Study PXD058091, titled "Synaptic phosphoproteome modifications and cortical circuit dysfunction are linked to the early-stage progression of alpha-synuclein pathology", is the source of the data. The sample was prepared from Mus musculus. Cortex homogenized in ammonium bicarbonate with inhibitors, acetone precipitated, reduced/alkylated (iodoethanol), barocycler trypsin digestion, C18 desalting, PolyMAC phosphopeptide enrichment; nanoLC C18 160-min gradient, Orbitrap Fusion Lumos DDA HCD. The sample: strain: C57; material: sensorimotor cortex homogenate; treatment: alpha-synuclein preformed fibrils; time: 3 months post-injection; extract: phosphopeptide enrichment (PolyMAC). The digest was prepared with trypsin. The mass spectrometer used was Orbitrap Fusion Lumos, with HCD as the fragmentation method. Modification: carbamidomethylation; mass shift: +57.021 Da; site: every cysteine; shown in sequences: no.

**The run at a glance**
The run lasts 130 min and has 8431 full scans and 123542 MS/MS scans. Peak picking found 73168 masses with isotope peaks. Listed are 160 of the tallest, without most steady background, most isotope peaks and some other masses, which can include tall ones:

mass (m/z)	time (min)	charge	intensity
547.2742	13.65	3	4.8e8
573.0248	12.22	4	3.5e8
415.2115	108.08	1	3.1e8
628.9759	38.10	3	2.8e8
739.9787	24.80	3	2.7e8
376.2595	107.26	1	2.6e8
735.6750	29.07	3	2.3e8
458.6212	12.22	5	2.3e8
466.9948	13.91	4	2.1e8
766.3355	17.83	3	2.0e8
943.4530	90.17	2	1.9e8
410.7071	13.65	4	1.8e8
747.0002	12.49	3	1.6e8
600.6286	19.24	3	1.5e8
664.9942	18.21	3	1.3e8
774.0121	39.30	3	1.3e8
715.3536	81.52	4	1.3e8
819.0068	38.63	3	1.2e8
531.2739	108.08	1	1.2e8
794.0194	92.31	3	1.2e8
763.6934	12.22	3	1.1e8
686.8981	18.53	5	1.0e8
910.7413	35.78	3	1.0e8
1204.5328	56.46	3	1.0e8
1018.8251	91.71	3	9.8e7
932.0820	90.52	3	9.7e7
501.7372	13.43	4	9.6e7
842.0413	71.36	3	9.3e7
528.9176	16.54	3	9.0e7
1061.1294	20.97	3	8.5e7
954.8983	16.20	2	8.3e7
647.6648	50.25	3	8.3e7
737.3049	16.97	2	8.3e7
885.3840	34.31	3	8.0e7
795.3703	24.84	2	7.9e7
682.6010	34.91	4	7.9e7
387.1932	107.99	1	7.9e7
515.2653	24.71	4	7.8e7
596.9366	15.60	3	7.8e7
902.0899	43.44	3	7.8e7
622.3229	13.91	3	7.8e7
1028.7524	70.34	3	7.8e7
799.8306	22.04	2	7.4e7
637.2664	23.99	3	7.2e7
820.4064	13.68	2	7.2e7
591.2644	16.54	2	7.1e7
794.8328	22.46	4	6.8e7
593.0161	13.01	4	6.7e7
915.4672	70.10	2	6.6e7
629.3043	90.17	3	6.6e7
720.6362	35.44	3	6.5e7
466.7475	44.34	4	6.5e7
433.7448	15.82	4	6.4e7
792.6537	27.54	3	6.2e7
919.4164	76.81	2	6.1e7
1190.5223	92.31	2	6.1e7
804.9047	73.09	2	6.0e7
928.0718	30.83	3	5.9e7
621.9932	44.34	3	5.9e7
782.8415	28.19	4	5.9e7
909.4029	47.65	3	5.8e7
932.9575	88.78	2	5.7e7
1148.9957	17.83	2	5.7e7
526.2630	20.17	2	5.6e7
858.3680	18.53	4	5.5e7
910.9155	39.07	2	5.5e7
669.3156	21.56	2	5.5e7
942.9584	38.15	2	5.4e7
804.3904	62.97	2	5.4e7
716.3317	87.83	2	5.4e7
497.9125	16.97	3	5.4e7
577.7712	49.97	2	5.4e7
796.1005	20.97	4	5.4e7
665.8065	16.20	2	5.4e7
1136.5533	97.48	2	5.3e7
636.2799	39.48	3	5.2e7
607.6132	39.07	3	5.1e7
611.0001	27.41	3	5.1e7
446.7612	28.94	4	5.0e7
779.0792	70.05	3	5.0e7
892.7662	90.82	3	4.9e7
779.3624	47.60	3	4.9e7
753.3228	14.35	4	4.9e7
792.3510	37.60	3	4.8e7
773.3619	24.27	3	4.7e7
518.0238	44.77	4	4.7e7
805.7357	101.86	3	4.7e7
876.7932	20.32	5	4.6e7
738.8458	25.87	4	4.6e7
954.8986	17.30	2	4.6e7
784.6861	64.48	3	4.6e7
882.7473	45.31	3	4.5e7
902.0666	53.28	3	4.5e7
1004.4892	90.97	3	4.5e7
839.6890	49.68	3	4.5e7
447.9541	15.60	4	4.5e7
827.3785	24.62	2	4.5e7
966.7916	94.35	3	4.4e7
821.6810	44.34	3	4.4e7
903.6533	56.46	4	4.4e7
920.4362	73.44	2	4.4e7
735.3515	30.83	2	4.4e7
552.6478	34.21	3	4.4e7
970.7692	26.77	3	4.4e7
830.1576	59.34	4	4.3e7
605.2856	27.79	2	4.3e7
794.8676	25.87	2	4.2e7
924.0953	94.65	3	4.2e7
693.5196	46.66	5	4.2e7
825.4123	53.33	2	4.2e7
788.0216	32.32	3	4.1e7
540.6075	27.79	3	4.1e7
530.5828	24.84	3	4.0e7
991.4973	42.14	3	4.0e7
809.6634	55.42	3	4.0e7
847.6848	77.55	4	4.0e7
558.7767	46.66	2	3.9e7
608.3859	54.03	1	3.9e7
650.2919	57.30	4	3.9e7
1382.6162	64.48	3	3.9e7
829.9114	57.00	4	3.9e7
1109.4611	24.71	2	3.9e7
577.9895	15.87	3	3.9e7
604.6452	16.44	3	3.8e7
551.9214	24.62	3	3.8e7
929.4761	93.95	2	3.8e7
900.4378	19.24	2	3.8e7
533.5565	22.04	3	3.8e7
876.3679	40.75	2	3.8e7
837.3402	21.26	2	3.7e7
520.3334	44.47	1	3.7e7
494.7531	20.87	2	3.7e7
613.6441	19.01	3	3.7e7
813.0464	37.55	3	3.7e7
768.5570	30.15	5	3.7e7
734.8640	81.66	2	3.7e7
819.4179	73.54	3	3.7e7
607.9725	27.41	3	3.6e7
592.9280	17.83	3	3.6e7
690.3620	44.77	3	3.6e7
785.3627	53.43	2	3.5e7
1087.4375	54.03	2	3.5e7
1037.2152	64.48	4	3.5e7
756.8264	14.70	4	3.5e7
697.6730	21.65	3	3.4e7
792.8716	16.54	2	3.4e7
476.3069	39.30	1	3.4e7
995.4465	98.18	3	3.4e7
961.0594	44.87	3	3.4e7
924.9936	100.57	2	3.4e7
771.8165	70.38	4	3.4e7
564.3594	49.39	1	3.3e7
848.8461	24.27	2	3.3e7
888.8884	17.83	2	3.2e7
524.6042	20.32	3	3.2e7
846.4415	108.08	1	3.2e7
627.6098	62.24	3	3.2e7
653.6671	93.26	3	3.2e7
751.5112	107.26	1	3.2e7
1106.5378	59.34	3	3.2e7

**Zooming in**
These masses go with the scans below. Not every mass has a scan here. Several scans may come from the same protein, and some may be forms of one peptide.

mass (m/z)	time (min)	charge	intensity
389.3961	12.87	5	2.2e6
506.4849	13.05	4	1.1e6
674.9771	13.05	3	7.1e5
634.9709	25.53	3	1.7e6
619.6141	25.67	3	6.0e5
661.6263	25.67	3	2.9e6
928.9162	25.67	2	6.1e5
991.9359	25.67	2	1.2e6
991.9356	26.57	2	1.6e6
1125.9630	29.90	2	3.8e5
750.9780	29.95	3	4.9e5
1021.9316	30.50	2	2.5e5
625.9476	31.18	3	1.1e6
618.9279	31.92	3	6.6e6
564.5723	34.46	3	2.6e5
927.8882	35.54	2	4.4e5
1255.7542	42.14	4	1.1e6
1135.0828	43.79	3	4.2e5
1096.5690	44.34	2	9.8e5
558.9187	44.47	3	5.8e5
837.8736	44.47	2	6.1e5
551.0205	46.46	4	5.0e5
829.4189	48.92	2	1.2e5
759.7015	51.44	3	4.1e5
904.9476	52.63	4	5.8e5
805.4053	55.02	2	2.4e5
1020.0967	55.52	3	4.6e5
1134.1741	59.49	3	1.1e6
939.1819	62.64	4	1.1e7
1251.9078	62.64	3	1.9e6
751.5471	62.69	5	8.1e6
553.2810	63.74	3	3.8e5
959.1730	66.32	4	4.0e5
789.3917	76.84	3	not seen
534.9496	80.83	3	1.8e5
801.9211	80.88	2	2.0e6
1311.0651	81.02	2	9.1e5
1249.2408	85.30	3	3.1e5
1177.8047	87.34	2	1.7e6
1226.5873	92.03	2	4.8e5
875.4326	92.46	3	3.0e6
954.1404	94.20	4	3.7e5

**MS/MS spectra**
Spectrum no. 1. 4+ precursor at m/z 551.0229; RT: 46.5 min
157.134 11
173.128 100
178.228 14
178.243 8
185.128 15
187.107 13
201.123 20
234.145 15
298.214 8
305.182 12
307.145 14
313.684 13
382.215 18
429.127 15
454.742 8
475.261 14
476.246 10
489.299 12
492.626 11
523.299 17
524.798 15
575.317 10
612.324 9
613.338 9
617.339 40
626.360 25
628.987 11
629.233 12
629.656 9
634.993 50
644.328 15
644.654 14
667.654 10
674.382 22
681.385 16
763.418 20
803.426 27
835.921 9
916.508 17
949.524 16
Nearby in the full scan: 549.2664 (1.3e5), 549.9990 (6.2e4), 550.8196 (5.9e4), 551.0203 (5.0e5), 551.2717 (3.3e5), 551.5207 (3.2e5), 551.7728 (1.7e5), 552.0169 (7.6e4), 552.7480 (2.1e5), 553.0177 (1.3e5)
Interpretation: SLS[+79.9663]DEDLKNAVSVHHALASK - very likely; or S[+79.9663]LSDEDLKNAVSVHHALASK - long shot
Labelled peaks for the leading candidate:
* 157.134 = internal-AL-28
* 173.128 = a_2
* 185.128 = internal-AL
* 187.107 = internal-VS
* 201.123 = b_2
* 234.145 = y_2
* 305.182 = y_3
* 313.684 = y_6^2
* 382.215 = y_7^2
* 475.261 = y_9^2
* 489.299 = y_5
* 524.798 = y_10^2
* 617.339 = y_12^2
* 626.360 = y_6
* 629.233 = b_6-98
* 667.654 = y_18^3
* 681.385 = y_13^2
* 763.418 = y_7
* 949.524 = y_9

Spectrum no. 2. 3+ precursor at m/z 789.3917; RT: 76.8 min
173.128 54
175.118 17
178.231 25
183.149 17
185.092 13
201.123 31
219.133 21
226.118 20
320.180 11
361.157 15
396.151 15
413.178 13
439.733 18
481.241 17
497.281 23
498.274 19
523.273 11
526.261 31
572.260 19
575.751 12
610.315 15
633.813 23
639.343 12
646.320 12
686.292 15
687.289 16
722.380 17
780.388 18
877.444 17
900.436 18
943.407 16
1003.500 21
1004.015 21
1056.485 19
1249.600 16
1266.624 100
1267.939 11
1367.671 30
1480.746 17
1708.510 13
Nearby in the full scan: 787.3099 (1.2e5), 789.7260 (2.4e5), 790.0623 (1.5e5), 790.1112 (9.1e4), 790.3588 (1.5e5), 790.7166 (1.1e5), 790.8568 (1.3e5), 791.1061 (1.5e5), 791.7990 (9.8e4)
Interpretation: SLCPSGGNILTPLLQQDCHQK - very likely
Labelled peaks:
* 173.128 = a_2
* 185.092 = internal-PS
* 201.123 = b_2
* 361.157 = b_3
* 413.178 = internal-PSGGN
* 526.261 = internal-PSGGNI
* 572.260 = y_4
* 633.813 = y_10^2
* 687.289 = y_5
* 943.407 = y_7
* 1003.500 = y_18^2
* 1056.485 = y_8
* 1249.600 = y_10-17
* 1266.624 = y_10
* 1367.671 = y_11
* 1480.746 = y_12

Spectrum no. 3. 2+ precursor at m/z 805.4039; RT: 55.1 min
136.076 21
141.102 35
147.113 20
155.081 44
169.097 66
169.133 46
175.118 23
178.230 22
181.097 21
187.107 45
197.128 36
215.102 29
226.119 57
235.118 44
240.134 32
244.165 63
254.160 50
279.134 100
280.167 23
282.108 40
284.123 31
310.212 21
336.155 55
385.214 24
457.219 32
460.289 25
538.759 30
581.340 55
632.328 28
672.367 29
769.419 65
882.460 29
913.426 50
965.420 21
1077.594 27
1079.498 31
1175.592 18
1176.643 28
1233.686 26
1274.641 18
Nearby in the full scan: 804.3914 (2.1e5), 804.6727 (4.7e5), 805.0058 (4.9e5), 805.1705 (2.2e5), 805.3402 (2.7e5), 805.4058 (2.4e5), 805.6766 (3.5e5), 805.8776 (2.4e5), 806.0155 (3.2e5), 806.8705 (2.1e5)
Interpretation: RPS[+79.9663]KEVEAVVVGPY - very likely
Labelled peaks:
* 136.076 = imm. Y
* 254.160 = b_2
* 279.134 = y_2
* 336.155 = y_3
* 538.759 = b_9^2
* 1077.594 = b_10-98
* 1175.592 = b_10
* 1233.686 = b_12-98
* 1274.641 = b_11

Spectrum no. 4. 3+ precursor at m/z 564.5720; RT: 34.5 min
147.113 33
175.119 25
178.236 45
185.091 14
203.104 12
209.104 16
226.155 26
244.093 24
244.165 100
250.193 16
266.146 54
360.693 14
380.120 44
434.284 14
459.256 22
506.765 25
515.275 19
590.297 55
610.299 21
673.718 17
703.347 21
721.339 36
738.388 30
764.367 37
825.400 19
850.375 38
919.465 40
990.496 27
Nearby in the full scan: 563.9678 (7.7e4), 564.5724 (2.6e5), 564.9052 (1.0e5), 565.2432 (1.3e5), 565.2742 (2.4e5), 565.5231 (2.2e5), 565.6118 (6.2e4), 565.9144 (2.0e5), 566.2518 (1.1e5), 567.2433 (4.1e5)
Interpretation: SS[+79.9663]SKGSVEEMMSQPK - long shot; or S[+79.9663]SSKGSVEEMMSQPK - long shot; or SSS[+79.9663]KGSVEEMMSQPK - long shot; or SSSKGS[+79.9663]VEEMMSQPK - long shot
Labelled peaks for the leading candidate:
* 147.113 = y_1
* 226.155 = y_2-18
* 244.093 = b_3-98
* 244.165 = y_2
* 459.256 = y_4
* 590.297 = y_5
* 721.339 = y_6
* 850.375 = y_7

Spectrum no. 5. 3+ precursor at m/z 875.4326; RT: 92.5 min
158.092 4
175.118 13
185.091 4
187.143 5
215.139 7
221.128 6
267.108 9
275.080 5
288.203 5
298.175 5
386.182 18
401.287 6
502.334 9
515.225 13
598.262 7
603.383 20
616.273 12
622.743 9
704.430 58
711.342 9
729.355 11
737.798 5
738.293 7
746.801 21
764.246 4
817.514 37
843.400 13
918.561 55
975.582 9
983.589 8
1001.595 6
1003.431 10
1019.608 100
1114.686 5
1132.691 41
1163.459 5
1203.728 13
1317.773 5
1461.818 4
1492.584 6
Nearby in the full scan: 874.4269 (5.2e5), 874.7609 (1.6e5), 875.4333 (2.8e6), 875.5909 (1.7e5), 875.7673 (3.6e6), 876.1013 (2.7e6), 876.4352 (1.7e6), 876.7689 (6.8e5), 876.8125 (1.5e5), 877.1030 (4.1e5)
Interpretation: TFHETLNCCGSNALTTLTTTILR - near certain
Labelled peaks:
* 158.092 = y_1-17
* 175.118 = y_1
* 187.143 = internal-TL-28
* 215.139 = internal-TL
* 221.128 = a_2
* 267.108 = internal-HE
* 275.080 = internal-NC
* 288.203 = y_2
* 386.182 = b_3
* 401.287 = y_3
* 502.334 = y_4
* 515.225 = b_4
* 598.262 = b_5-18
* 603.383 = y_5
* 616.273 = b_5
* 704.430 = y_6
* 711.342 = b_6-18
* 729.355 = b_6
* 737.798 = b_13-18^2
* 738.293 = b_13-17^2
* 746.801 = b_13^2
* 817.514 = y_7
* 843.400 = b_7
* 918.561 = y_8
* 1001.595 = y_9-18
* 1003.431 = b_8
* 1019.608 = y_9
* 1114.686 = y_10-18
* 1132.691 = y_10
* 1163.459 = b_9
* 1203.728 = y_11
* 1317.773 = y_12
* 1461.818 = y_14
* 1492.584 = b_13

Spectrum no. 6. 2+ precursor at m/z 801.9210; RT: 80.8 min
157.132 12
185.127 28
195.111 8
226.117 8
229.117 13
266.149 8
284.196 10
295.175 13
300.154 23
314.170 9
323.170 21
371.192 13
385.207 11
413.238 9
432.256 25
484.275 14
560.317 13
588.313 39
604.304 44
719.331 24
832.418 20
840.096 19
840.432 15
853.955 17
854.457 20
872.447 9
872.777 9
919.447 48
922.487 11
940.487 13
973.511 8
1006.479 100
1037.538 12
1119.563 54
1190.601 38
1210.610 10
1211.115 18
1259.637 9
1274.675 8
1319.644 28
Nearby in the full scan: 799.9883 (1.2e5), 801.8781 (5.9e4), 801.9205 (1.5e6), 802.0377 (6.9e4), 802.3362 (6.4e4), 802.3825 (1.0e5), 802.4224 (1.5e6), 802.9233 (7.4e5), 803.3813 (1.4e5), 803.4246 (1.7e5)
Interpretation: LAVEALSSLDGDLSGR - near certain
Labelled peaks:
* 157.132 = a_2
* 185.127 = b_2
* 229.117 = internal-VE
* 284.196 = b_3
* 300.154 = internal-AVE
* 314.170 = internal-EAL
* 371.192 = internal-AVEA
* 413.238 = b_4
* 432.256 = y_4
* 484.275 = b_5
* 604.304 = y_6
* 719.331 = y_7
* 832.418 = y_8
* 919.447 = y_9
* 1006.479 = y_10
* 1119.563 = y_11
* 1190.601 = y_12
* 1319.644 = y_13

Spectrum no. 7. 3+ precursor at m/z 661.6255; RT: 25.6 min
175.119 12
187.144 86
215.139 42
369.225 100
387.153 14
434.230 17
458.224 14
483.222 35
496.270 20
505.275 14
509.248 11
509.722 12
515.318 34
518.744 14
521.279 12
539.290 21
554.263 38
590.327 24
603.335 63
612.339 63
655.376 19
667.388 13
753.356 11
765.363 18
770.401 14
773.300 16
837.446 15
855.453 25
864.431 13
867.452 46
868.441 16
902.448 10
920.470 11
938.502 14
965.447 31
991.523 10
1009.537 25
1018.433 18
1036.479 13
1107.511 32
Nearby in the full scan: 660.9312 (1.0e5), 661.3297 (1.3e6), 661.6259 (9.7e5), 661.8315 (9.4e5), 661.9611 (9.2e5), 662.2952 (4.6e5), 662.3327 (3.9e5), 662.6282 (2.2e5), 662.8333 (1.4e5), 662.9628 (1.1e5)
Interpretation: KSHSS[+79.9663]PSLNPDAS[+79.9663]PVTAK - toss-up; or KS[+79.9663]HSSPSLNPDAS[+79.9663]PVTAK - long shot; or KSHS[+79.9663]SPSLNPDAS[+79.9663]PVTAK - long shot; or KSHSSPS[+79.9663]LNPDAS[+79.9663]PVTAK - long shot
Labelled peaks for the leading candidate:
* 387.153 = b_7-18^2
* 434.230 = y_9-98^2
* 483.222 = y_9^2
* 509.248 = b_5-98
* 509.722 = b_9^2
* 515.318 = y_5
* 655.376 = y_7-98
* 753.356 = y_7
* 770.401 = y_8-98
* 773.300 = b_7-18
* 867.452 = y_9-98
* 920.470 = b_9-98
* 1018.433 = b_9

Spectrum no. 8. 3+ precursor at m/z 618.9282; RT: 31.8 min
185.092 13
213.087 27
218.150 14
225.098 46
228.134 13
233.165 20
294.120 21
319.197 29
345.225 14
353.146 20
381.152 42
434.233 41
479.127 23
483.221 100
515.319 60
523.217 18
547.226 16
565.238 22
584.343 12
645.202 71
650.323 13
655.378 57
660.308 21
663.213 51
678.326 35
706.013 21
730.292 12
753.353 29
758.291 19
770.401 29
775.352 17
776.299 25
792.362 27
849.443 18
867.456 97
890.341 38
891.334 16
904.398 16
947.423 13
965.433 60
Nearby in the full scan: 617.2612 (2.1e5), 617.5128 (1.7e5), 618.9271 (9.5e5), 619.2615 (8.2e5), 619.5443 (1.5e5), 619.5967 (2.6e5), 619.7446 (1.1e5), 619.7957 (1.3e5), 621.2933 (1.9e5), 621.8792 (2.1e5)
Interpretation: SHSS[+79.9663]PSLNPDAS[+79.9663]PVTAK - toss-up; or SHS[+79.9663]SPSLNPDAS[+79.9663]PVTAK - toss-up
Labelled peaks for the leading candidate:
* 185.092 = internal-PS
* 213.087 = internal-PD
* 218.150 = y_2
* 225.098 = b_2
* 228.134 = internal-LN
* 294.120 = b_3-18
* 319.197 = y_3
* 381.152 = b_4-98
* 434.233 = y_9-98^2
* 479.127 = b_4
* 483.221 = y_9^2
* 515.319 = y_5
* 565.238 = b_6-98
* 584.343 = y_6-98
* 645.202 = b_6-18
* 655.378 = y_7-98
* 663.213 = b_6
* 678.326 = b_7-98
* 753.353 = y_7
* 758.291 = b_7-18
* 770.401 = y_8-98
* 776.299 = b_7
* 792.362 = b_8-98
* 867.456 = y_9-98
* 890.341 = b_8
* 947.423 = y_9-18
* 965.433 = y_9

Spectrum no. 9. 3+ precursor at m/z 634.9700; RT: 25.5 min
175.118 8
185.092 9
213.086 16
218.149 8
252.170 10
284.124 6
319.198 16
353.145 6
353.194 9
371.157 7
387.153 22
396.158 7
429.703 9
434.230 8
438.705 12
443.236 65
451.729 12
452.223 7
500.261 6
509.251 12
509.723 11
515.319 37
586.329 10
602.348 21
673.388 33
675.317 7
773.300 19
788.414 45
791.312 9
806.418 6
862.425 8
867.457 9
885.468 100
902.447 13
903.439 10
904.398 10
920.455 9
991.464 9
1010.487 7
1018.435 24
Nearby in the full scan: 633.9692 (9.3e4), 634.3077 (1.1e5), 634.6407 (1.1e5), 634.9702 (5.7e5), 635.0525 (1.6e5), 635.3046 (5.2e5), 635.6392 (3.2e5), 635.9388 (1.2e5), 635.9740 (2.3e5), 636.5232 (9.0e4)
Interpretation: KSHSS[+79.9663]PSLNPDASPVTAK - likely; or KSHS[+79.9663]SPSLNPDASPVTAK - long shot
Labelled peaks for the leading candidate:
* 185.092 = internal-PS
* 213.086 = internal-PD
* 218.149 = y_2
* 284.124 = internal-PDA
* 319.198 = y_3
* 353.194 = b_3
* 371.157 = internal-PDAS
* 387.153 = b_7-18^2
* 396.158 = b_7^2
* 434.230 = y_9-18^2
* 443.236 = y_9^2
* 500.261 = y_10^2
* 509.251 = b_5-98
* 509.723 = b_9^2
* 515.319 = y_5
* 602.348 = y_6
* 673.388 = y_7
* 773.300 = b_7-18
* 788.414 = y_8
* 791.312 = b_7
* 806.418 = b_8-98
* 867.457 = y_9-18
* 885.468 = y_9
* 904.398 = b_8
* 920.455 = b_9-98
* 1018.435 = b_9

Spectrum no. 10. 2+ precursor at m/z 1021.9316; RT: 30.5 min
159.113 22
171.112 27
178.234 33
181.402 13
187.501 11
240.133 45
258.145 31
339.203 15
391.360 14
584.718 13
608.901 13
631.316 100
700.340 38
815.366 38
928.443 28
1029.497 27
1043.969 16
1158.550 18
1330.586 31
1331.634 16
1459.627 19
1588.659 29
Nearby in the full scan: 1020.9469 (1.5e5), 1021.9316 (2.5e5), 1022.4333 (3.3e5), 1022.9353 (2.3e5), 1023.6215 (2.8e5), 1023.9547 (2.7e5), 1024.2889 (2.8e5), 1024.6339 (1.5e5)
Interpretation: VASVEEGDETLDS[+79.9663]PGSQSR - near certain
Labelled peaks:
* 171.112 = b_2
* 240.133 = b_3-18
* 258.145 = b_3
* 339.203 = b_4-18
* 631.316 = y_6
* 700.340 = y_7-98
* 815.366 = y_8-98
* 928.443 = y_9-98
* 1029.497 = y_10-98
* 1158.550 = y_11-98
* 1330.586 = y_13-98
* 1459.627 = y_14-98
* 1588.659 = y_15-98

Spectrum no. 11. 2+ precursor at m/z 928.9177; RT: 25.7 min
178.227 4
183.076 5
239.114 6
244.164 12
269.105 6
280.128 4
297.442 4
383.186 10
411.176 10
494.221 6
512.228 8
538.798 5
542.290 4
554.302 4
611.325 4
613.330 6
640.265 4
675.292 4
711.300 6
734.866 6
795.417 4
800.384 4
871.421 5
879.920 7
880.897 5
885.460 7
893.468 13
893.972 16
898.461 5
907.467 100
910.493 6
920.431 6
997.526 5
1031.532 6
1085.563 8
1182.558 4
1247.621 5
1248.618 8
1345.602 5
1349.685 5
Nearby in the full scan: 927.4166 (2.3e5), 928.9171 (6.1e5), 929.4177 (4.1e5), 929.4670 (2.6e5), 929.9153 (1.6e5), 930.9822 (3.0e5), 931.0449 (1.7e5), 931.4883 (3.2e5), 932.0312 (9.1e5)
Interpretation: AAMHTYSSPTVATQS[+79.9663]PK - very likely; or AAMHTYSSPTVAT[+79.9663]QSPK - long shot
Labelled peaks for the leading candidate:
* 244.164 = y_2
* 383.186 = a_4
* 411.176 = b_4
* 494.221 = b_5-18
* 512.228 = b_5
* 542.290 = y_5-98
* 613.330 = y_6-98
* 640.265 = y_5
* 675.292 = b_6
* 711.300 = y_6
* 879.920 = precursor-98^2
* 910.493 = y_9-98
* 997.526 = y_10-98
* 1182.558 = y_11
* 1247.621 = y_12-98
* 1345.602 = y_12

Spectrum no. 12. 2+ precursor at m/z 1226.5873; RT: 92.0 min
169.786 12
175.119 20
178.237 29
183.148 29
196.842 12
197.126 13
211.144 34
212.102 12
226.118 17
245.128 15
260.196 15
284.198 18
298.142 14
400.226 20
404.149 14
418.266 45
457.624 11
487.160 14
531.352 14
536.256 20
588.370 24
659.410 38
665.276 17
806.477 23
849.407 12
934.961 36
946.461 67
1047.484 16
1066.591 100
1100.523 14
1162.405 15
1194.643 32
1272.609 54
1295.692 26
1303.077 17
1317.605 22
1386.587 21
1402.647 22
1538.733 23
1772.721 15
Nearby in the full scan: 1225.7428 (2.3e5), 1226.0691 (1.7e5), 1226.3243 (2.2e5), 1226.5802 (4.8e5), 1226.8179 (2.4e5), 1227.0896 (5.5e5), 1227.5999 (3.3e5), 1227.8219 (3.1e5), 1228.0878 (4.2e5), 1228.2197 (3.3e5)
Interpretation: IGIVGGCQEY[+79.9663]TGAPYFAGISALK - very likely
Labelled peaks:
* 226.118 = internal-GAP
* 260.196 = y_2
* 284.198 = b_3
* 418.266 = y_4
* 531.352 = y_5
* 588.370 = y_6
* 659.410 = y_7
* 806.477 = y_8
* 1066.591 = y_10
* 1194.643 = y_12
* 1295.692 = y_13
* 1386.587 = b_13
* 1538.733 = y_14

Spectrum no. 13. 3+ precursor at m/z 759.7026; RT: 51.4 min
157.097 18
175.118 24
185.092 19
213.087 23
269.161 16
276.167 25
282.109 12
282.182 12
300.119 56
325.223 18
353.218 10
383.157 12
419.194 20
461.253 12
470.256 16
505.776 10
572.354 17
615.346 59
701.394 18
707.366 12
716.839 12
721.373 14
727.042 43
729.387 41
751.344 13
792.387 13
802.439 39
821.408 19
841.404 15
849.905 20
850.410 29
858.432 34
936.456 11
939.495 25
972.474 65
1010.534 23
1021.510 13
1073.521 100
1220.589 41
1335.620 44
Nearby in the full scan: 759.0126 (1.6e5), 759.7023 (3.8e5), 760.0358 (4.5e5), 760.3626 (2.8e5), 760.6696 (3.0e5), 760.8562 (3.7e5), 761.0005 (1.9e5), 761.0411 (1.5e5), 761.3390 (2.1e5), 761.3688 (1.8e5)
Interpretation: VLS[+79.9663]AKN[+0.9840]GSSGDGIAHTEGILNR - very likely
Labelled peaks:
* 175.118 = y_1
* 282.182 = b_3-98
* 353.218 = b_4-98
* 461.253 = y_8-18^2
* 470.256 = y_8^2
* 505.776 = y_9^2
* 572.354 = y_5
* 701.394 = y_6
* 727.042 = precursor-98^3
* 751.344 = b_7
* 792.387 = y_16^2
* 802.439 = y_7
* 841.404 = y_17-17^2
* 849.905 = y_17^2
* 850.410 = y_17^2 M+1
* 939.495 = y_8
* 1010.534 = y_9

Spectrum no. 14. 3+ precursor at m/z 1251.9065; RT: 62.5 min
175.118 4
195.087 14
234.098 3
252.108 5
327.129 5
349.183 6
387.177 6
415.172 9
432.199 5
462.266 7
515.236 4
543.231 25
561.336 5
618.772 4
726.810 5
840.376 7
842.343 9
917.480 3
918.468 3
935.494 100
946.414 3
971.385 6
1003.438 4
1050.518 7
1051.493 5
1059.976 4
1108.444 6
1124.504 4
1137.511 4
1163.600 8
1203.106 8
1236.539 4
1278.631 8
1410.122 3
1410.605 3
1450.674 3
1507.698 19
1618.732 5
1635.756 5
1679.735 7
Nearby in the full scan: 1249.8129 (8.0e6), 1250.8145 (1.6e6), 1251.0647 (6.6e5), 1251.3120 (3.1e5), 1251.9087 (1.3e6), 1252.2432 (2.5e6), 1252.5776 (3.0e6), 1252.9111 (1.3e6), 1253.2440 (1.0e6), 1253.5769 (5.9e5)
Interpretation: HGGYQPSDEHKTDLNPDNLQGGDDLDPNYVLSSR - near certain
Labelled peaks:
* 175.118 = y_1
* 195.087 = b_2
* 234.098 = b_3-18
* 252.108 = b_3
* 327.129 = internal-NPD
* 349.183 = y_3
* 387.177 = a_4
* 415.172 = b_4
* 462.266 = y_4
* 515.236 = a_5
* 543.231 = b_5
* 561.336 = y_5
* 618.772 = b_11^2
* 726.810 = b_13^2
* 840.376 = b_15^2
* 842.343 = b_8
* 917.480 = y_8-18
* 918.468 = y_8-17
* 935.494 = y_8
* 946.414 = b_17^2
* 971.385 = b_9
* 1003.438 = b_18^2
* 1050.518 = y_9
* 1059.976 = b_19^2
* 1108.444 = b_10
* 1163.600 = y_10
* 1236.539 = b_11
* 1278.631 = y_11
* 1410.122 = b_26^2
* 1450.674 = y_13
* 1507.698 = y_14
* 1618.732 = y_15-17
* 1635.756 = y_15
* 1679.735 = b_15

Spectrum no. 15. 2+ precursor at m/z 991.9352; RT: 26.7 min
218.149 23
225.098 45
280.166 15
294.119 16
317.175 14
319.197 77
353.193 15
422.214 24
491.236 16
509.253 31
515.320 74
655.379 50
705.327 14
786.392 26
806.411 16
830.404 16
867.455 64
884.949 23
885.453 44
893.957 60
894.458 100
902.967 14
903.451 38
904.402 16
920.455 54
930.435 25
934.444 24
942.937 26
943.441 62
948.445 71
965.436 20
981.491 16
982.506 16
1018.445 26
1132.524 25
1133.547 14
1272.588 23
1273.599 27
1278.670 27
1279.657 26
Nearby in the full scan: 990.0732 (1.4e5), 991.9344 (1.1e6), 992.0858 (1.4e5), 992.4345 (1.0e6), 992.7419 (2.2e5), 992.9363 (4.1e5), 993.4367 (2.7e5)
Interpretation: KSHSS[+79.9663]PSLNPDAS[+79.9663]PVTAK - toss-up; or KSHS[+79.9663]SPSLNPDAS[+79.9663]PVTAK - toss-up
Labelled peaks for the leading candidate:
* 218.149 = y_2
* 225.098 = internal-SH
* 319.197 = y_3
* 353.193 = b_3
* 422.214 = b_4-18
* 509.253 = b_5-98
* 515.320 = y_5
* 655.379 = y_7-98
* 806.411 = b_8-98
* 867.455 = y_9-98
* 904.402 = b_8
* 920.455 = b_9-98
* 942.937 = precursor-98^2
* 965.436 = y_9
* 981.491 = y_10-98
* 1018.445 = b_9
* 1132.524 = b_11-98
* 1278.670 = y_13-98

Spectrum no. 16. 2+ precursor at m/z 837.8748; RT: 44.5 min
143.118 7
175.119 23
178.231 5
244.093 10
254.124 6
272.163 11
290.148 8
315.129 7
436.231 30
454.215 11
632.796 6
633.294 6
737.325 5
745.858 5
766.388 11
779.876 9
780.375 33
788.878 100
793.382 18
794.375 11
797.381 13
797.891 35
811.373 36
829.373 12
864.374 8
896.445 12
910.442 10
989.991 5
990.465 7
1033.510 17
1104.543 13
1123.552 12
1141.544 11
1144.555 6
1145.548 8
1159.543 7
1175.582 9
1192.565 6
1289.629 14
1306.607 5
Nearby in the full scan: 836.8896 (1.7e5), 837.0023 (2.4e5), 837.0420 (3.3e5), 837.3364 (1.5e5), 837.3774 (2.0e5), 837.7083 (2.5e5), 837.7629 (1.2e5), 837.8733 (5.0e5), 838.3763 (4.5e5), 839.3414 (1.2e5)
Interpretation: NRNS[+79.9663]NVVPYDFNR - near certain
Labelled peaks:
* 175.119 = y_1
* 254.124 = b_2-17
* 436.231 = y_3
* 454.215 = b_4-98
* 766.388 = b_7-98
* 788.878 = precursor-98^2
* 811.373 = y_6
* 864.374 = b_7
* 910.442 = y_7
* 1123.552 = y_9
* 1141.544 = b_10-98
* 1192.565 = y_10-98
* 1306.607 = y_11-98
Likely also present: GITINAAHVEYSTAAR (2+), giving b_3 272.163, y_7 797.381, y_8 896.445, y_9 1033.510, y_10 1104.543, y_11 1175.582, y_12 1289.629

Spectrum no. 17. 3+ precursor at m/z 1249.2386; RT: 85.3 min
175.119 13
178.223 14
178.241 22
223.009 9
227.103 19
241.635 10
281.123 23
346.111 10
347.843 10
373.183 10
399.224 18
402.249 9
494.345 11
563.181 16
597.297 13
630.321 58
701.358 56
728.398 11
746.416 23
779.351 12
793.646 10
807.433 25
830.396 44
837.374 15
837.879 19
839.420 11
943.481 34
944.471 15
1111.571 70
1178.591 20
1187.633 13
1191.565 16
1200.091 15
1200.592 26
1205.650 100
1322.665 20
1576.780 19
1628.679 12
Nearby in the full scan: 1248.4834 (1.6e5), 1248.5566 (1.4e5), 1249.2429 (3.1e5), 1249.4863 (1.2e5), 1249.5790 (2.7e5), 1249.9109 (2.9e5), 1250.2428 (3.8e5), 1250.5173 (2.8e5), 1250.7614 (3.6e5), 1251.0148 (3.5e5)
Interpretation: GFPELALGTQDAGSEGAADDVAPSS[+79.9663]PNPALEAPTQER - likely; or GFPELALGTQDAGSEGAADDVAPS[+79.9663]SPNPALEAPTQER - long shot
Labelled peaks for the leading candidate:
* 175.119 = y_1
* 227.103 = internal-PE
* 563.181 = internal-PSS[+79.9663]PN
* 597.297 = b_6-18
* 630.321 = y_5
* 701.358 = y_6
* 728.398 = b_7
* 830.396 = y_7
* 837.374 = y_15^2
* 837.879 = y_15^2 M+1
* 943.481 = y_8
* 1111.571 = y_10
* 1200.592 = b_12
* 1322.665 = y_12

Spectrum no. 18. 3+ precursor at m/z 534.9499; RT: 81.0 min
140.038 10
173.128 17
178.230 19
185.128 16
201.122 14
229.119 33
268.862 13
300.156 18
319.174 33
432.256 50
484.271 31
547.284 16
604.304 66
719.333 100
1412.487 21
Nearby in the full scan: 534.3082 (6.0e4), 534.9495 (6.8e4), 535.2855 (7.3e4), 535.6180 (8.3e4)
The same neutral mass as scan 6, in a different charge state and at about the same time. Recurring here: scan 6's b_2, y_4, y_6 and y_7.
Interpretation: LAVEALSSLDGDLSGR - very likely
Labelled peaks:
* 173.128 = internal-LS-28
* 185.128 = b_2
* 201.122 = internal-LS
* 229.119 = internal-VE
* 300.156 = internal-AVE
* 319.174 = y_3
* 432.256 = y_4
* 547.284 = y_5
* 604.304 = y_6
* 719.333 = y_7

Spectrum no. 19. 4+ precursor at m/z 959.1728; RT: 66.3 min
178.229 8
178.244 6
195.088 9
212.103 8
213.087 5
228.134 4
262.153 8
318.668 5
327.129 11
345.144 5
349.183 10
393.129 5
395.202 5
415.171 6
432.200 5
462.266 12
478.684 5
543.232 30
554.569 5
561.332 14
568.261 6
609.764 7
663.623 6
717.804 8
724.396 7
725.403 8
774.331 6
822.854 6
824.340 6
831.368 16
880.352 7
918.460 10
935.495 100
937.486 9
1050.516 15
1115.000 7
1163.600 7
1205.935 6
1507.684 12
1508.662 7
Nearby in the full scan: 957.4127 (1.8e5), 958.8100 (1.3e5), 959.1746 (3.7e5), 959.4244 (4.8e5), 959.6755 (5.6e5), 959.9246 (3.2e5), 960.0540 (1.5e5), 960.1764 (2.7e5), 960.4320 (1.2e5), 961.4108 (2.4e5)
Against scan 14, this peptide measures about 79.96 Da heavier. Shared peaks include scan 14's b_5, y_3, y_4, y_5, y_8, y_9, y_10 and y_14. Moved by the same mass, divided by the ion's charge: that scan's b_15^2 to 880.352.
Interpretation: HGGYQPS[+79.9663]DEHKTDLNPDNLQGGDDLDPNYVLSSR - likely; or HGGYQPSDEHKT[+79.9663]DLNPDNLQGGDDLDPNYVLSSR - long shot
Labelled peaks for the leading candidate:
* 195.088 = b_2
* 212.103 = internal-NP
* 213.087 = internal-PD
* 228.134 = internal-LN
* 262.153 = y_2
* 327.129 = internal-NPD
* 349.183 = y_3
* 395.202 = internal-EHK
* 415.171 = b_4
* 462.266 = y_4
* 543.232 = b_5
* 561.332 = y_5
* 609.764 = b_11-98^2
* 717.804 = b_13-98^2
* 724.396 = y_6
* 824.340 = b_8-98
* 831.368 = b_15-98^2
* 880.352 = b_15^2
* 918.460 = y_8-17
* 935.495 = y_8
* 1050.516 = y_9
* 1115.000 = b_20-98^2
* 1163.600 = y_10
* 1507.684 = y_14

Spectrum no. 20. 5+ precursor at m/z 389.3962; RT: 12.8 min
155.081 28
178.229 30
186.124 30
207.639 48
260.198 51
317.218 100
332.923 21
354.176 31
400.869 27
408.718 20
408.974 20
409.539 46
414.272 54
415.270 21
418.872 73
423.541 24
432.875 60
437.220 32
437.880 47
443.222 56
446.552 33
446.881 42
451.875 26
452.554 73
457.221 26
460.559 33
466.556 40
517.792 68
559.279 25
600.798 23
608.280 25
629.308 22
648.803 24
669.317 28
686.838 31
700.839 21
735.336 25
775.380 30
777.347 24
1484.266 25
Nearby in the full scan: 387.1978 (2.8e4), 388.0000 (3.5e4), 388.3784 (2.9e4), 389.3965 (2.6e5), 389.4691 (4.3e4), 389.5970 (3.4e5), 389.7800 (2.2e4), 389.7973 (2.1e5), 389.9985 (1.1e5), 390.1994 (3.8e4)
Interpretation: NVS[+79.9663]ERKDHRPETPGIK - likely; or NVSERKDHRPET[+79.9663]PGIK - long shot
Labelled peaks for the leading candidate:
* 186.124 = a_2
* 207.639 = y_4^2
* 260.198 = y_2
* 317.218 = y_3
* 414.272 = y_4
* 517.792 = y_9^2

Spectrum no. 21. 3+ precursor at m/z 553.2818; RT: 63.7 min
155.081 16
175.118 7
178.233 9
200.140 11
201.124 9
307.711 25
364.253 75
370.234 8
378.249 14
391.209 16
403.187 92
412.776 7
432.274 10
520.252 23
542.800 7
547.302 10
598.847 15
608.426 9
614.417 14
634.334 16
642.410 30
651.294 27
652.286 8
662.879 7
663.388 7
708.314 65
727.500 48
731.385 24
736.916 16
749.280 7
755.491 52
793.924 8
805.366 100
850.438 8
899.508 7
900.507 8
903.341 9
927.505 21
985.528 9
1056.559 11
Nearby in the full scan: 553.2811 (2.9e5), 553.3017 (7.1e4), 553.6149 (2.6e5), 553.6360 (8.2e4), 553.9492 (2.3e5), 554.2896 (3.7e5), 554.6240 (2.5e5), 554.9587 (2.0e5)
Interpretation: FKRPIIPGMEFS[+79.9663]R - near certain
Labelled peaks:
* 155.081 = internal-PG
* 175.118 = y_1
* 378.249 = b_6^2
* 391.209 = y_3-98
* 403.187 = y_7-98^2
* 432.274 = b_3
* 520.252 = y_4-98
* 642.410 = b_5
* 651.294 = y_5-98
* 708.314 = y_6-98
* 727.500 = a_6
* 749.280 = y_5
* 755.491 = b_6
* 805.366 = y_7-98
* 903.341 = y_7

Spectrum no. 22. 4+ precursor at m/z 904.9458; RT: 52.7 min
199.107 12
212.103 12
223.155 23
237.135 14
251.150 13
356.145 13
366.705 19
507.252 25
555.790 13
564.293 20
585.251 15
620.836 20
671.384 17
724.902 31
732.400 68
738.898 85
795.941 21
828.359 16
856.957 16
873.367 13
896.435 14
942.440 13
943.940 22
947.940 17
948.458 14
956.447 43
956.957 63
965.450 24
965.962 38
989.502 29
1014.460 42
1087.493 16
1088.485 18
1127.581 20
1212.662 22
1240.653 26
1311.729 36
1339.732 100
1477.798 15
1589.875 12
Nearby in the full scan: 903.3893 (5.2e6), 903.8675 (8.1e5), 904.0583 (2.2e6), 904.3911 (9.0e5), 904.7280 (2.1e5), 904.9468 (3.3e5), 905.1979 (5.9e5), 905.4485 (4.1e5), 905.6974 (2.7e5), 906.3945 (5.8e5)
Interpretation: VSIQSRPGSSQLVHIPEETQENISTS[+79.9663]PKSSSAR - likely; or VSIQSRPGSSQLVHIPEETQENIS[+79.9663]TSPKSSSAR - long shot; or VSIQSRPGSSQLVHIPEETQENIST[+79.9663]SPKSSSAR - long shot
Labelled peaks for the leading candidate:
* 223.155 = internal-HI-28
* 237.135 = internal-VH
* 251.150 = internal-HI
* 356.145 = internal-PEE
* 366.705 = y_7^2
* 507.252 = y_5
* 564.293 = b_11^2
* 585.251 = internal-PEETQ
* 620.836 = b_12^2
* 671.384 = b_6
* 732.400 = y_7
* 738.898 = b_14^2
* 989.502 = y_10-98
* 1127.581 = b_11
* 1212.662 = a_12
* 1240.653 = b_12
* 1339.732 = b_13
* 1589.875 = b_15

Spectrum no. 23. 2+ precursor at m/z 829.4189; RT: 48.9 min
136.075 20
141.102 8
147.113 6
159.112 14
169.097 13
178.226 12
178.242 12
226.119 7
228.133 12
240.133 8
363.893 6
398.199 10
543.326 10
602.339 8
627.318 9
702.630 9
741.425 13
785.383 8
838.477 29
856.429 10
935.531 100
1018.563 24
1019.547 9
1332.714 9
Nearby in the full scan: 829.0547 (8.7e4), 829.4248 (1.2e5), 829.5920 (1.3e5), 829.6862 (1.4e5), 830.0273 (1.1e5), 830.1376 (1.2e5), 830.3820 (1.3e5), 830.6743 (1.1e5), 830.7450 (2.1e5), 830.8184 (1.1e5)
Interpretation: VQGTGVT[+79.9663]PPPTPLGTR - very likely
Labelled peaks:
* 228.133 = b_2
* 543.326 = y_5
* 741.425 = y_7
* 838.477 = y_8
* 935.531 = y_9
* 1018.563 = y_10-98
* 1332.714 = y_14-98

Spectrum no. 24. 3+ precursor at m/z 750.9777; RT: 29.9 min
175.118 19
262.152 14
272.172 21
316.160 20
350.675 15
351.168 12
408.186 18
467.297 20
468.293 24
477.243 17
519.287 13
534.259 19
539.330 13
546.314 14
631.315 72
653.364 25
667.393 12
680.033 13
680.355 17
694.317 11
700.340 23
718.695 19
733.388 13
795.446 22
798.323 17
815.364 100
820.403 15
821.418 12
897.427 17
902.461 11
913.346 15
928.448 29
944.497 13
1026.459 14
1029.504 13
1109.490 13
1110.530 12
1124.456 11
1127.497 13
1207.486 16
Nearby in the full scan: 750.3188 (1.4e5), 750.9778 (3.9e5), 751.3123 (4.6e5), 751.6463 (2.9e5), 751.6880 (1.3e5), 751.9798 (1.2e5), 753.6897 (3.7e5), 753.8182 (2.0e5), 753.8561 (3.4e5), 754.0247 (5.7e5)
Interpretation: KVAS[+79.9663]VEEGDETLDS[+79.9663]PGSQSR - near certain
Labelled peaks:
* 175.118 = y_1
* 262.152 = y_2
* 316.160 = y_6^2
* 350.675 = y_7-98^2
* 408.186 = y_8-98^2
* 467.297 = b_5-98
* 477.243 = y_4
* 534.259 = y_5
* 631.315 = y_6
* 694.317 = b_6
* 700.340 = y_7-98
* 798.323 = y_7
* 815.364 = y_8-98
* 897.427 = b_9-98
* 913.346 = y_8
* 928.448 = y_9-98
* 1026.459 = b_10-98
* 1029.504 = y_10-98
* 1124.456 = b_10
* 1207.486 = b_11-18

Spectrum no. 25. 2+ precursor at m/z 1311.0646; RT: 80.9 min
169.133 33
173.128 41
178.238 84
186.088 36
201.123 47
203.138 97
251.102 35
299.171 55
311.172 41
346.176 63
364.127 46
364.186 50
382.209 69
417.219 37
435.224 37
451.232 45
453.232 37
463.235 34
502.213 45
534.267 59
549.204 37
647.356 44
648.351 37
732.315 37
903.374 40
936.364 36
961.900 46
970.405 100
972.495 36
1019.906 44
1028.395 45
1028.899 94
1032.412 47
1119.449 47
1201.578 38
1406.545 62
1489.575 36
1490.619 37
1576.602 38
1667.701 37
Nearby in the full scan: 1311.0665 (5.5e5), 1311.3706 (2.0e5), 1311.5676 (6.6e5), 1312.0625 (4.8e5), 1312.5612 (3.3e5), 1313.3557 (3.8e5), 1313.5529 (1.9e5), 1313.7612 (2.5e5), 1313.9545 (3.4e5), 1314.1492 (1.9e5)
Interpretation: DKEETEGNESSEATS[+79.9663]PVNAIYSLA - likely; or DKEETEGNESSEAT[+79.9663]SPVNAIYSLA - long shot
Labelled peaks for the leading candidate:
* 203.138 = y_2
* 299.171 = internal-NAI
* 311.172 = internal-PVN
* 346.176 = internal-IYS-18
* 364.127 = internal-S[+79.9663]PV
* 364.186 = internal-IYS
* 382.209 = internal-PVNA
* 435.224 = y_4-18
* 453.232 = y_4
* 502.213 = b_4
* 732.315 = b_6
* 903.374 = b_8
* 1019.906 = b_19-17^2
* 1028.395 = b_19^2
* 1028.899 = b_19^2 M+1
* 1032.412 = b_9
* 1119.449 = b_10
* 1406.545 = b_13
* 1489.575 = b_14-18
* 1576.602 = b_15-98

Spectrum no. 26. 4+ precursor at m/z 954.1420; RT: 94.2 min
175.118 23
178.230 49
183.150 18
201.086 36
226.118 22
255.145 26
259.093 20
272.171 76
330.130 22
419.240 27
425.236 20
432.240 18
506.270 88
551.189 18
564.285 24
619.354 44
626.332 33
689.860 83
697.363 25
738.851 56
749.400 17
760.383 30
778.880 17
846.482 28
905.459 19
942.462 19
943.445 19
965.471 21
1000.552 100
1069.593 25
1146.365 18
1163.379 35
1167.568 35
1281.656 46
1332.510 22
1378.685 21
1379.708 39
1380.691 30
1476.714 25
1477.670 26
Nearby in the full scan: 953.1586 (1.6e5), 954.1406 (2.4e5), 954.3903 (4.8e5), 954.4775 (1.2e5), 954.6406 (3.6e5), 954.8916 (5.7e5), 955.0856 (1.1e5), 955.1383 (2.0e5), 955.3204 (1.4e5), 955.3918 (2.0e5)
Interpretation: AEEEECENDGVGGSLLCS[+79.9663]YGTPPDS[+79.9663]PGNLLSFPR - long shot; or AEEEECENDGVGGS[+79.9663]LLCSYGTPPDS[+79.9663]PGNLLSFPR - long shot; or AEEEECENDGVGGSLLCSY[+79.9663]GTPPDS[+79.9663]PGNLLSFPR - long shot; or AEEEECENDGVGGSLLCSYGT[+79.9663]PPDS[+79.9663]PGNLLSFPR - long shot
Labelled peaks for the leading candidate:
* 175.118 = y_1
* 201.086 = b_2
* 255.145 = y_2-17
* 259.093 = internal-EE
* 272.171 = y_2
* 330.130 = b_3
* 419.240 = y_3
* 506.270 = y_4
* 619.354 = y_5
* 689.860 = y_13-98^2
* 738.851 = y_13^2
* 846.482 = y_7
* 1000.552 = y_9
* 1069.593 = y_10-98
* 1146.365 = b_10-17
* 1163.379 = b_10
* 1167.568 = y_10
* 1281.656 = y_12-98

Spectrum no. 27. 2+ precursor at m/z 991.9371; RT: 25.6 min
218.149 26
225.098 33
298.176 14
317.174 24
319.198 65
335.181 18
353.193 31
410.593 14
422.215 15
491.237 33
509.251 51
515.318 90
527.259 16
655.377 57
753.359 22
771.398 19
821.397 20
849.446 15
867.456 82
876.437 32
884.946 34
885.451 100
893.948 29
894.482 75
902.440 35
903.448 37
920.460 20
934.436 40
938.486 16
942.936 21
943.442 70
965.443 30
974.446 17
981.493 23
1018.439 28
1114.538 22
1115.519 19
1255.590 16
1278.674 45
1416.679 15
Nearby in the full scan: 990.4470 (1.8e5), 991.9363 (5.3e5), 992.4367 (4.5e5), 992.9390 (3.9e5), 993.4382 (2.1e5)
Interpretation: KSHSS[+79.9663]PSLNPDAS[+79.9663]PVTAK - toss-up; or KSHS[+79.9663]SPSLNPDAS[+79.9663]PVTAK - long shot; or KS[+79.9663]HSSPSLNPDAS[+79.9663]PVTAK - long shot
Labelled peaks for the leading candidate:
* 218.149 = y_2
* 225.098 = internal-SH
* 298.176 = internal-PSL
* 319.198 = y_3
* 335.181 = b_3-18
* 353.193 = b_3
* 422.215 = b_4-18
* 509.251 = b_5-98
* 515.318 = y_5
* 655.377 = y_7-98
* 753.359 = y_7
* 867.456 = y_9-98
* 920.460 = b_9-98
* 942.936 = precursor-98^2
* 965.443 = y_9
* 981.493 = y_10-98
* 1018.439 = b_9
* 1278.674 = y_13-98

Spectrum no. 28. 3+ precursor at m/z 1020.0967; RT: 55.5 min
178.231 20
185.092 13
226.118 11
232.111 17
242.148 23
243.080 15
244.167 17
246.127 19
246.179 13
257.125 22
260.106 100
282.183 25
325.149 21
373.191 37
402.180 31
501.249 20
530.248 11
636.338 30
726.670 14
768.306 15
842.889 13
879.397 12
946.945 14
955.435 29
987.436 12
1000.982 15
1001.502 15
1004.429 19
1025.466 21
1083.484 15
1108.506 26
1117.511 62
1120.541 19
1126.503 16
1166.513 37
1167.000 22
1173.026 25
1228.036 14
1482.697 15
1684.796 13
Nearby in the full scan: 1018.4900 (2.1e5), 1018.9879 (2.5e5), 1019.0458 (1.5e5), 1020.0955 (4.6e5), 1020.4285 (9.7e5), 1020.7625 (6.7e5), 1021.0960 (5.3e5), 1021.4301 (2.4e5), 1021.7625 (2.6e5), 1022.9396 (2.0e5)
Interpretation: VCLQQPSAS[+79.9663]PQGGSSFESRGS[+79.9663]DTGSMLK - long shot; or VCLQQPSAS[+79.9663]PQGGSSFES[+79.9663]RGSDTGSMLK - long shot; or VCLQQPS[+79.9663]ASPQGGSSFESRGS[+79.9663]DTGSMLK - long shot; or VCLQQPS[+79.9663]ASPQGGSSFES[+79.9663]RGSDTGSMLK - long shot
Labelled peaks for the leading candidate:
* 232.111 = a_2
* 260.106 = b_2
* 373.191 = b_3
* 402.180 = internal-CLQ
* 501.249 = b_4
* 636.338 = y_6
* 842.889 = y_17-98^2
* 955.435 = y_19-98^2
* 987.436 = precursor-98^3
* 1004.429 = y_19^2
* 1120.541 = y_11-98

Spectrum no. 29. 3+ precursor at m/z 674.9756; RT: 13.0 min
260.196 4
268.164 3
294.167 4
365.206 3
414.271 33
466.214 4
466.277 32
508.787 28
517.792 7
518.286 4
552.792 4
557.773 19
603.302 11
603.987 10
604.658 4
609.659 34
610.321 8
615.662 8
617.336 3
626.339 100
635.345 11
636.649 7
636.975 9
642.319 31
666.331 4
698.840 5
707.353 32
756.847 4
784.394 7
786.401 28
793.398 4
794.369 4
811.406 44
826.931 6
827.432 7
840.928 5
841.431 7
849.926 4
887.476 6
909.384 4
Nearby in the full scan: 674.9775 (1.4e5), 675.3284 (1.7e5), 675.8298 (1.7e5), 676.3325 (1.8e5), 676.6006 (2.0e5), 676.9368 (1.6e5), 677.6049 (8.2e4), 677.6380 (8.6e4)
Interpretation: NVS[+79.9663]ERKDHRPET[+79.9663]PGIK - very likely
Labelled peaks:
* 260.196 = y_2
* 268.164 = internal-PGI
* 294.167 = internal-HR
* 414.271 = y_4
* 508.787 = y_9-98^2
* 552.792 = b_9-98^2
* 557.773 = y_9^2
* 642.319 = precursor-98^3
* 811.406 = b_7-98
* 909.384 = b_7

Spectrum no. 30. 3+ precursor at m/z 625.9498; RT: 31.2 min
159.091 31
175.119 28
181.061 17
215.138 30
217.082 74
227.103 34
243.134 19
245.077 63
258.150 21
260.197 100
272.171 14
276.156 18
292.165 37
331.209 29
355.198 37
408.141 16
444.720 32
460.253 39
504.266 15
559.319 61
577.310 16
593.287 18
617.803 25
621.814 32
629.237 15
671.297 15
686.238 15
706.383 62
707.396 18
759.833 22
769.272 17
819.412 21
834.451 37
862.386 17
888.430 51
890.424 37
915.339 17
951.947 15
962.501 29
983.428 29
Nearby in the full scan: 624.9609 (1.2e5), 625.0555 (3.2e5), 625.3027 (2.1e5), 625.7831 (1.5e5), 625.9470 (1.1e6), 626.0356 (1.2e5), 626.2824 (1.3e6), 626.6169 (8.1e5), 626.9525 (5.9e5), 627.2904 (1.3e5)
Interpretation: DEYKPEKSLS[+79.9663]DEDLK - toss-up; or DEYKPEKS[+79.9663]LSDEDLK - long shot
Labelled peaks for the leading candidate:
* 217.082 = a_2
* 245.077 = b_2
* 260.197 = y_2
* 355.198 = internal-KPE
* 408.141 = b_3
* 444.720 = y_8-98^2
* 504.266 = y_4
* 593.287 = precursor-98^3
* 621.814 = y_11-98^2
* 759.833 = b_13-98^2
* 769.272 = y_6-17
* 888.430 = y_8-98
* 890.424 = b_7

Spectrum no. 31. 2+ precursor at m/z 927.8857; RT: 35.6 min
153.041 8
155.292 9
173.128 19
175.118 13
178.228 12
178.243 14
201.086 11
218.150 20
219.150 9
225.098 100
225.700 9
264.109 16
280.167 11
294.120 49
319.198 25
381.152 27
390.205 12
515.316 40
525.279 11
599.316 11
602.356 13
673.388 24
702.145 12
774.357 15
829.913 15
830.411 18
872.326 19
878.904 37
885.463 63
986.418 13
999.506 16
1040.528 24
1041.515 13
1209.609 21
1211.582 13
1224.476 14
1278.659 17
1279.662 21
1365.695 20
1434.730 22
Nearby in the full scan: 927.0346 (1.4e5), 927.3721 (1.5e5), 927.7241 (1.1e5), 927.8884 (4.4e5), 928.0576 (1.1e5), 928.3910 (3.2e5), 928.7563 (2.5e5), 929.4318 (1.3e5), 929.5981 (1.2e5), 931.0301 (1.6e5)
Interpretation: SHS[+79.9663]SPS[+79.9663]LNPDASPVTAK - toss-up; or SHSS[+79.9663]PS[+79.9663]LNPDASPVTAK - long shot; or SHS[+79.9663]S[+79.9663]PSLNPDASPVTAK - long shot
Labelled peaks for the leading candidate:
* 218.150 = y_2
* 225.098 = b_2
* 294.120 = b_3-98
* 319.198 = y_3
* 381.152 = b_4-98
* 515.316 = y_5
* 602.356 = y_6
* 673.388 = y_7
* 872.326 = b_8-98
* 878.904 = precursor-98^2
* 885.463 = y_9
* 999.506 = y_10
* 1278.659 = y_13-98
* 1279.662 = y_13-98 M+1
* 1365.695 = y_14-98

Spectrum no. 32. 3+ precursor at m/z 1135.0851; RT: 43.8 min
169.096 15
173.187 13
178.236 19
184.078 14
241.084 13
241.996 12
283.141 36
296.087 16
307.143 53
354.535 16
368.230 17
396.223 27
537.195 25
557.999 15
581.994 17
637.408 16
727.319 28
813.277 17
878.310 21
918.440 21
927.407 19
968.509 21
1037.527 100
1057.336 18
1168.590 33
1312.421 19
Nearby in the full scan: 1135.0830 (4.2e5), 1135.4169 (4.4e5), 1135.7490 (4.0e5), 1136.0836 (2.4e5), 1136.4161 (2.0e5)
Interpretation: KLPANISEDAEEGEVS[+79.9663]DEDS[+79.9663]ADEM[+15.9949]EDDCK - very likely
Labelled peaks:
* 283.141 = internal-PAN
* 307.143 = y_2
* 396.223 = internal-LPAN
* 537.195 = y_4
* 637.408 = b_6
* 813.277 = y_6
* 968.509 = b_9
* 1057.336 = y_8
* 1168.590 = b_11
* 1312.421 = y_11-98

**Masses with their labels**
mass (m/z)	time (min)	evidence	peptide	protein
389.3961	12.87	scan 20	NVS[+79.9663]ERKDHRPETPGIK (site uncertain)	Psd3
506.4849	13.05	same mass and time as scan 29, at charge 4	NVS[+79.9663]ERKDHRPET[+79.9663]PGIK	Psd3
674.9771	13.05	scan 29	NVS[+79.9663]ERKDHRPET[+79.9663]PGIK	Psd3
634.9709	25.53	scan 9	KSHSS[+79.9663]PSLNPDASPVTAK (site uncertain)	Psd3
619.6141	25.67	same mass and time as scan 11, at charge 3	AAMHTYSSPTVATQS[+79.9663]PK (site uncertain)	Ddx20
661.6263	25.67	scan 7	KSHSS[+79.9663]PSLNPDAS[+79.9663]PVTAK (site uncertain)	Psd3
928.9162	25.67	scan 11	AAMHTYSSPTVATQS[+79.9663]PK (site uncertain)	Ddx20
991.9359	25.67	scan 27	KSHSS[+79.9663]PSLNPDAS[+79.9663]PVTAK (site uncertain)	Psd3
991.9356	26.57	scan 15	KSHSS[+79.9663]PSLNPDAS[+79.9663]PVTAK (site uncertain)	Psd3
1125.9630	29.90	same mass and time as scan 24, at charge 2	KVAS[+79.9663]VEEGDETLDS[+79.9663]PGSQSR	Plch2
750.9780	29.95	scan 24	KVAS[+79.9663]VEEGDETLDS[+79.9663]PGSQSR	Plch2
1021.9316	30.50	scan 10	VASVEEGDETLDS[+79.9663]PGSQSR	Plch2
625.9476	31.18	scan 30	DEYKPEKSLS[+79.9663]DEDLK (site uncertain)	Psd3
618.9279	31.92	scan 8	SHSS[+79.9663]PSLNPDAS[+79.9663]PVTAK (site uncertain)	Psd3
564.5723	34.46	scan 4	SS[+79.9663]SKGSVEEMMSQPK (site uncertain)	Tex2
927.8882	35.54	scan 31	SHS[+79.9663]SPS[+79.9663]LNPDASPVTAK (site uncertain)	Psd3
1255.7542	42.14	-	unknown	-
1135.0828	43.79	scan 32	KLPANISEDAEEGEVS[+79.9663]DEDS[+79.9663]ADEM[+15.9949]EDDCK	Plch2
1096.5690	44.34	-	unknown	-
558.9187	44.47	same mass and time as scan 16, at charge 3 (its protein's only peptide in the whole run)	NRNS[+79.9663]NVVPYDFNR	Ptprc (rests on one peptide)
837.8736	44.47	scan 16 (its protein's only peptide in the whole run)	NRNS[+79.9663]NVVPYDFNR	Ptprc (rests on one peptide)
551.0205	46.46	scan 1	SLS[+79.9663]DEDLKNAVSVHHALASK (site uncertain)	Psd3
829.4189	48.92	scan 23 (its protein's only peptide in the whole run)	VQGTGVT[+79.9663]PPPTPLGTR	Pdxdc1 (rests on one peptide)
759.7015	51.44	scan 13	VLS[+79.9663]AKN[+0.9840]GSSGDGIAHTEGILNR	Plppr4
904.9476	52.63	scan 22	VSIQSRPGSSQLVHIPEETQENISTS[+79.9663]PKSSSAR (site uncertain)	Plppr4
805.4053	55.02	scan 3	RPS[+79.9663]KEVEAVVVGPY	Rprm
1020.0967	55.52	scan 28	VCLQQPSAS[+79.9663]PQGGSSFESRGS[+79.9663]DTGSMLK (only a guess)	Rps6kc1, if the peptide is right
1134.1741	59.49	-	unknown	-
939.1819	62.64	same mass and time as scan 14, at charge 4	HGGYQPSDEHKTDLNPDNLQGGDDLDPNYVLSSR	Ckb
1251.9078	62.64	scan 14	HGGYQPSDEHKTDLNPDNLQGGDDLDPNYVLSSR	Ckb
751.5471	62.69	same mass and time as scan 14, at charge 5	HGGYQPSDEHKTDLNPDNLQGGDDLDPNYVLSSR	Ckb
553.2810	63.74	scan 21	FKRPIIPGMEFS[+79.9663]R	S1pr1
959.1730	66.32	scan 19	HGGYQPS[+79.9663]DEHKTDLNPDNLQGGDDLDPNYVLSSR (site uncertain)	Ckb
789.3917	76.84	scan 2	SLCPSGGNILTPLLQQDCHQK	Cd81
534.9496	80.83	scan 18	LAVEALSSLDGDLSGR	Ckb
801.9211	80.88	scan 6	LAVEALSSLDGDLSGR	Ckb
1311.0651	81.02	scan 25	DKEETEGNESSEATS[+79.9663]PVNAIYSLA (site uncertain)	Nfasc
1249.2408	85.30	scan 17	GFPELALGTQDAGSEGAADDVAPSS[+79.9663]PNPALEAPTQER (site uncertain)	Plch2
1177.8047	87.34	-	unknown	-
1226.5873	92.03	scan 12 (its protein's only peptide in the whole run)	IGIVGGCQEY[+79.9663]TGAPYFAGISALK	Naxd (rests on one peptide)
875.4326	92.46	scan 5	TFHETLNCCGSNALTTLTTTILR	Cd81
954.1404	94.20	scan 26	AEEEECENDGVGGSLLCS[+79.9663]YGTPPDS[+79.9663]PGNLLSFPR (site uncertain)	Pip4k2b

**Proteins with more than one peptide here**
- Scans 1, 7, 8, 9, 15, 20, 27, 29, 30 and 31: 5 peptides of PH and SEC7 domain-containing protein 3 (Psd3, Q2PFD7). These scans cover residues 818-844, 997-1014 and 1018-1033 of its 1037 residues.
- Scans 2 and 5: 2 peptides of CD81 antigen (Cd81, P35762). These scans cover residues 149-171 and 173-193 of its 236 residues.
- Scans 6, 14, 18 and 19: 2 peptides of Creatine kinase B-type (Ckb, Q04447). These scans cover residues 97-130 and 157-172 of its 381 residues.
- Scans 10, 17, 24 and 32: 4 peptides of 1-phosphatidylinositol 4,5-bisphosphate phosphodiesterase eta-2 (Plch2, A2AP18). These scans cover residues 546-574, 673-692 and 1024-1060 of its 1501 residues.
- Scans 13 and 22: 2 peptides of Phospholipid phosphatase-related protein type 4 (Plppr4, Q7TME0). These scans cover residues 358-379 and 524-556 of its 766 residues.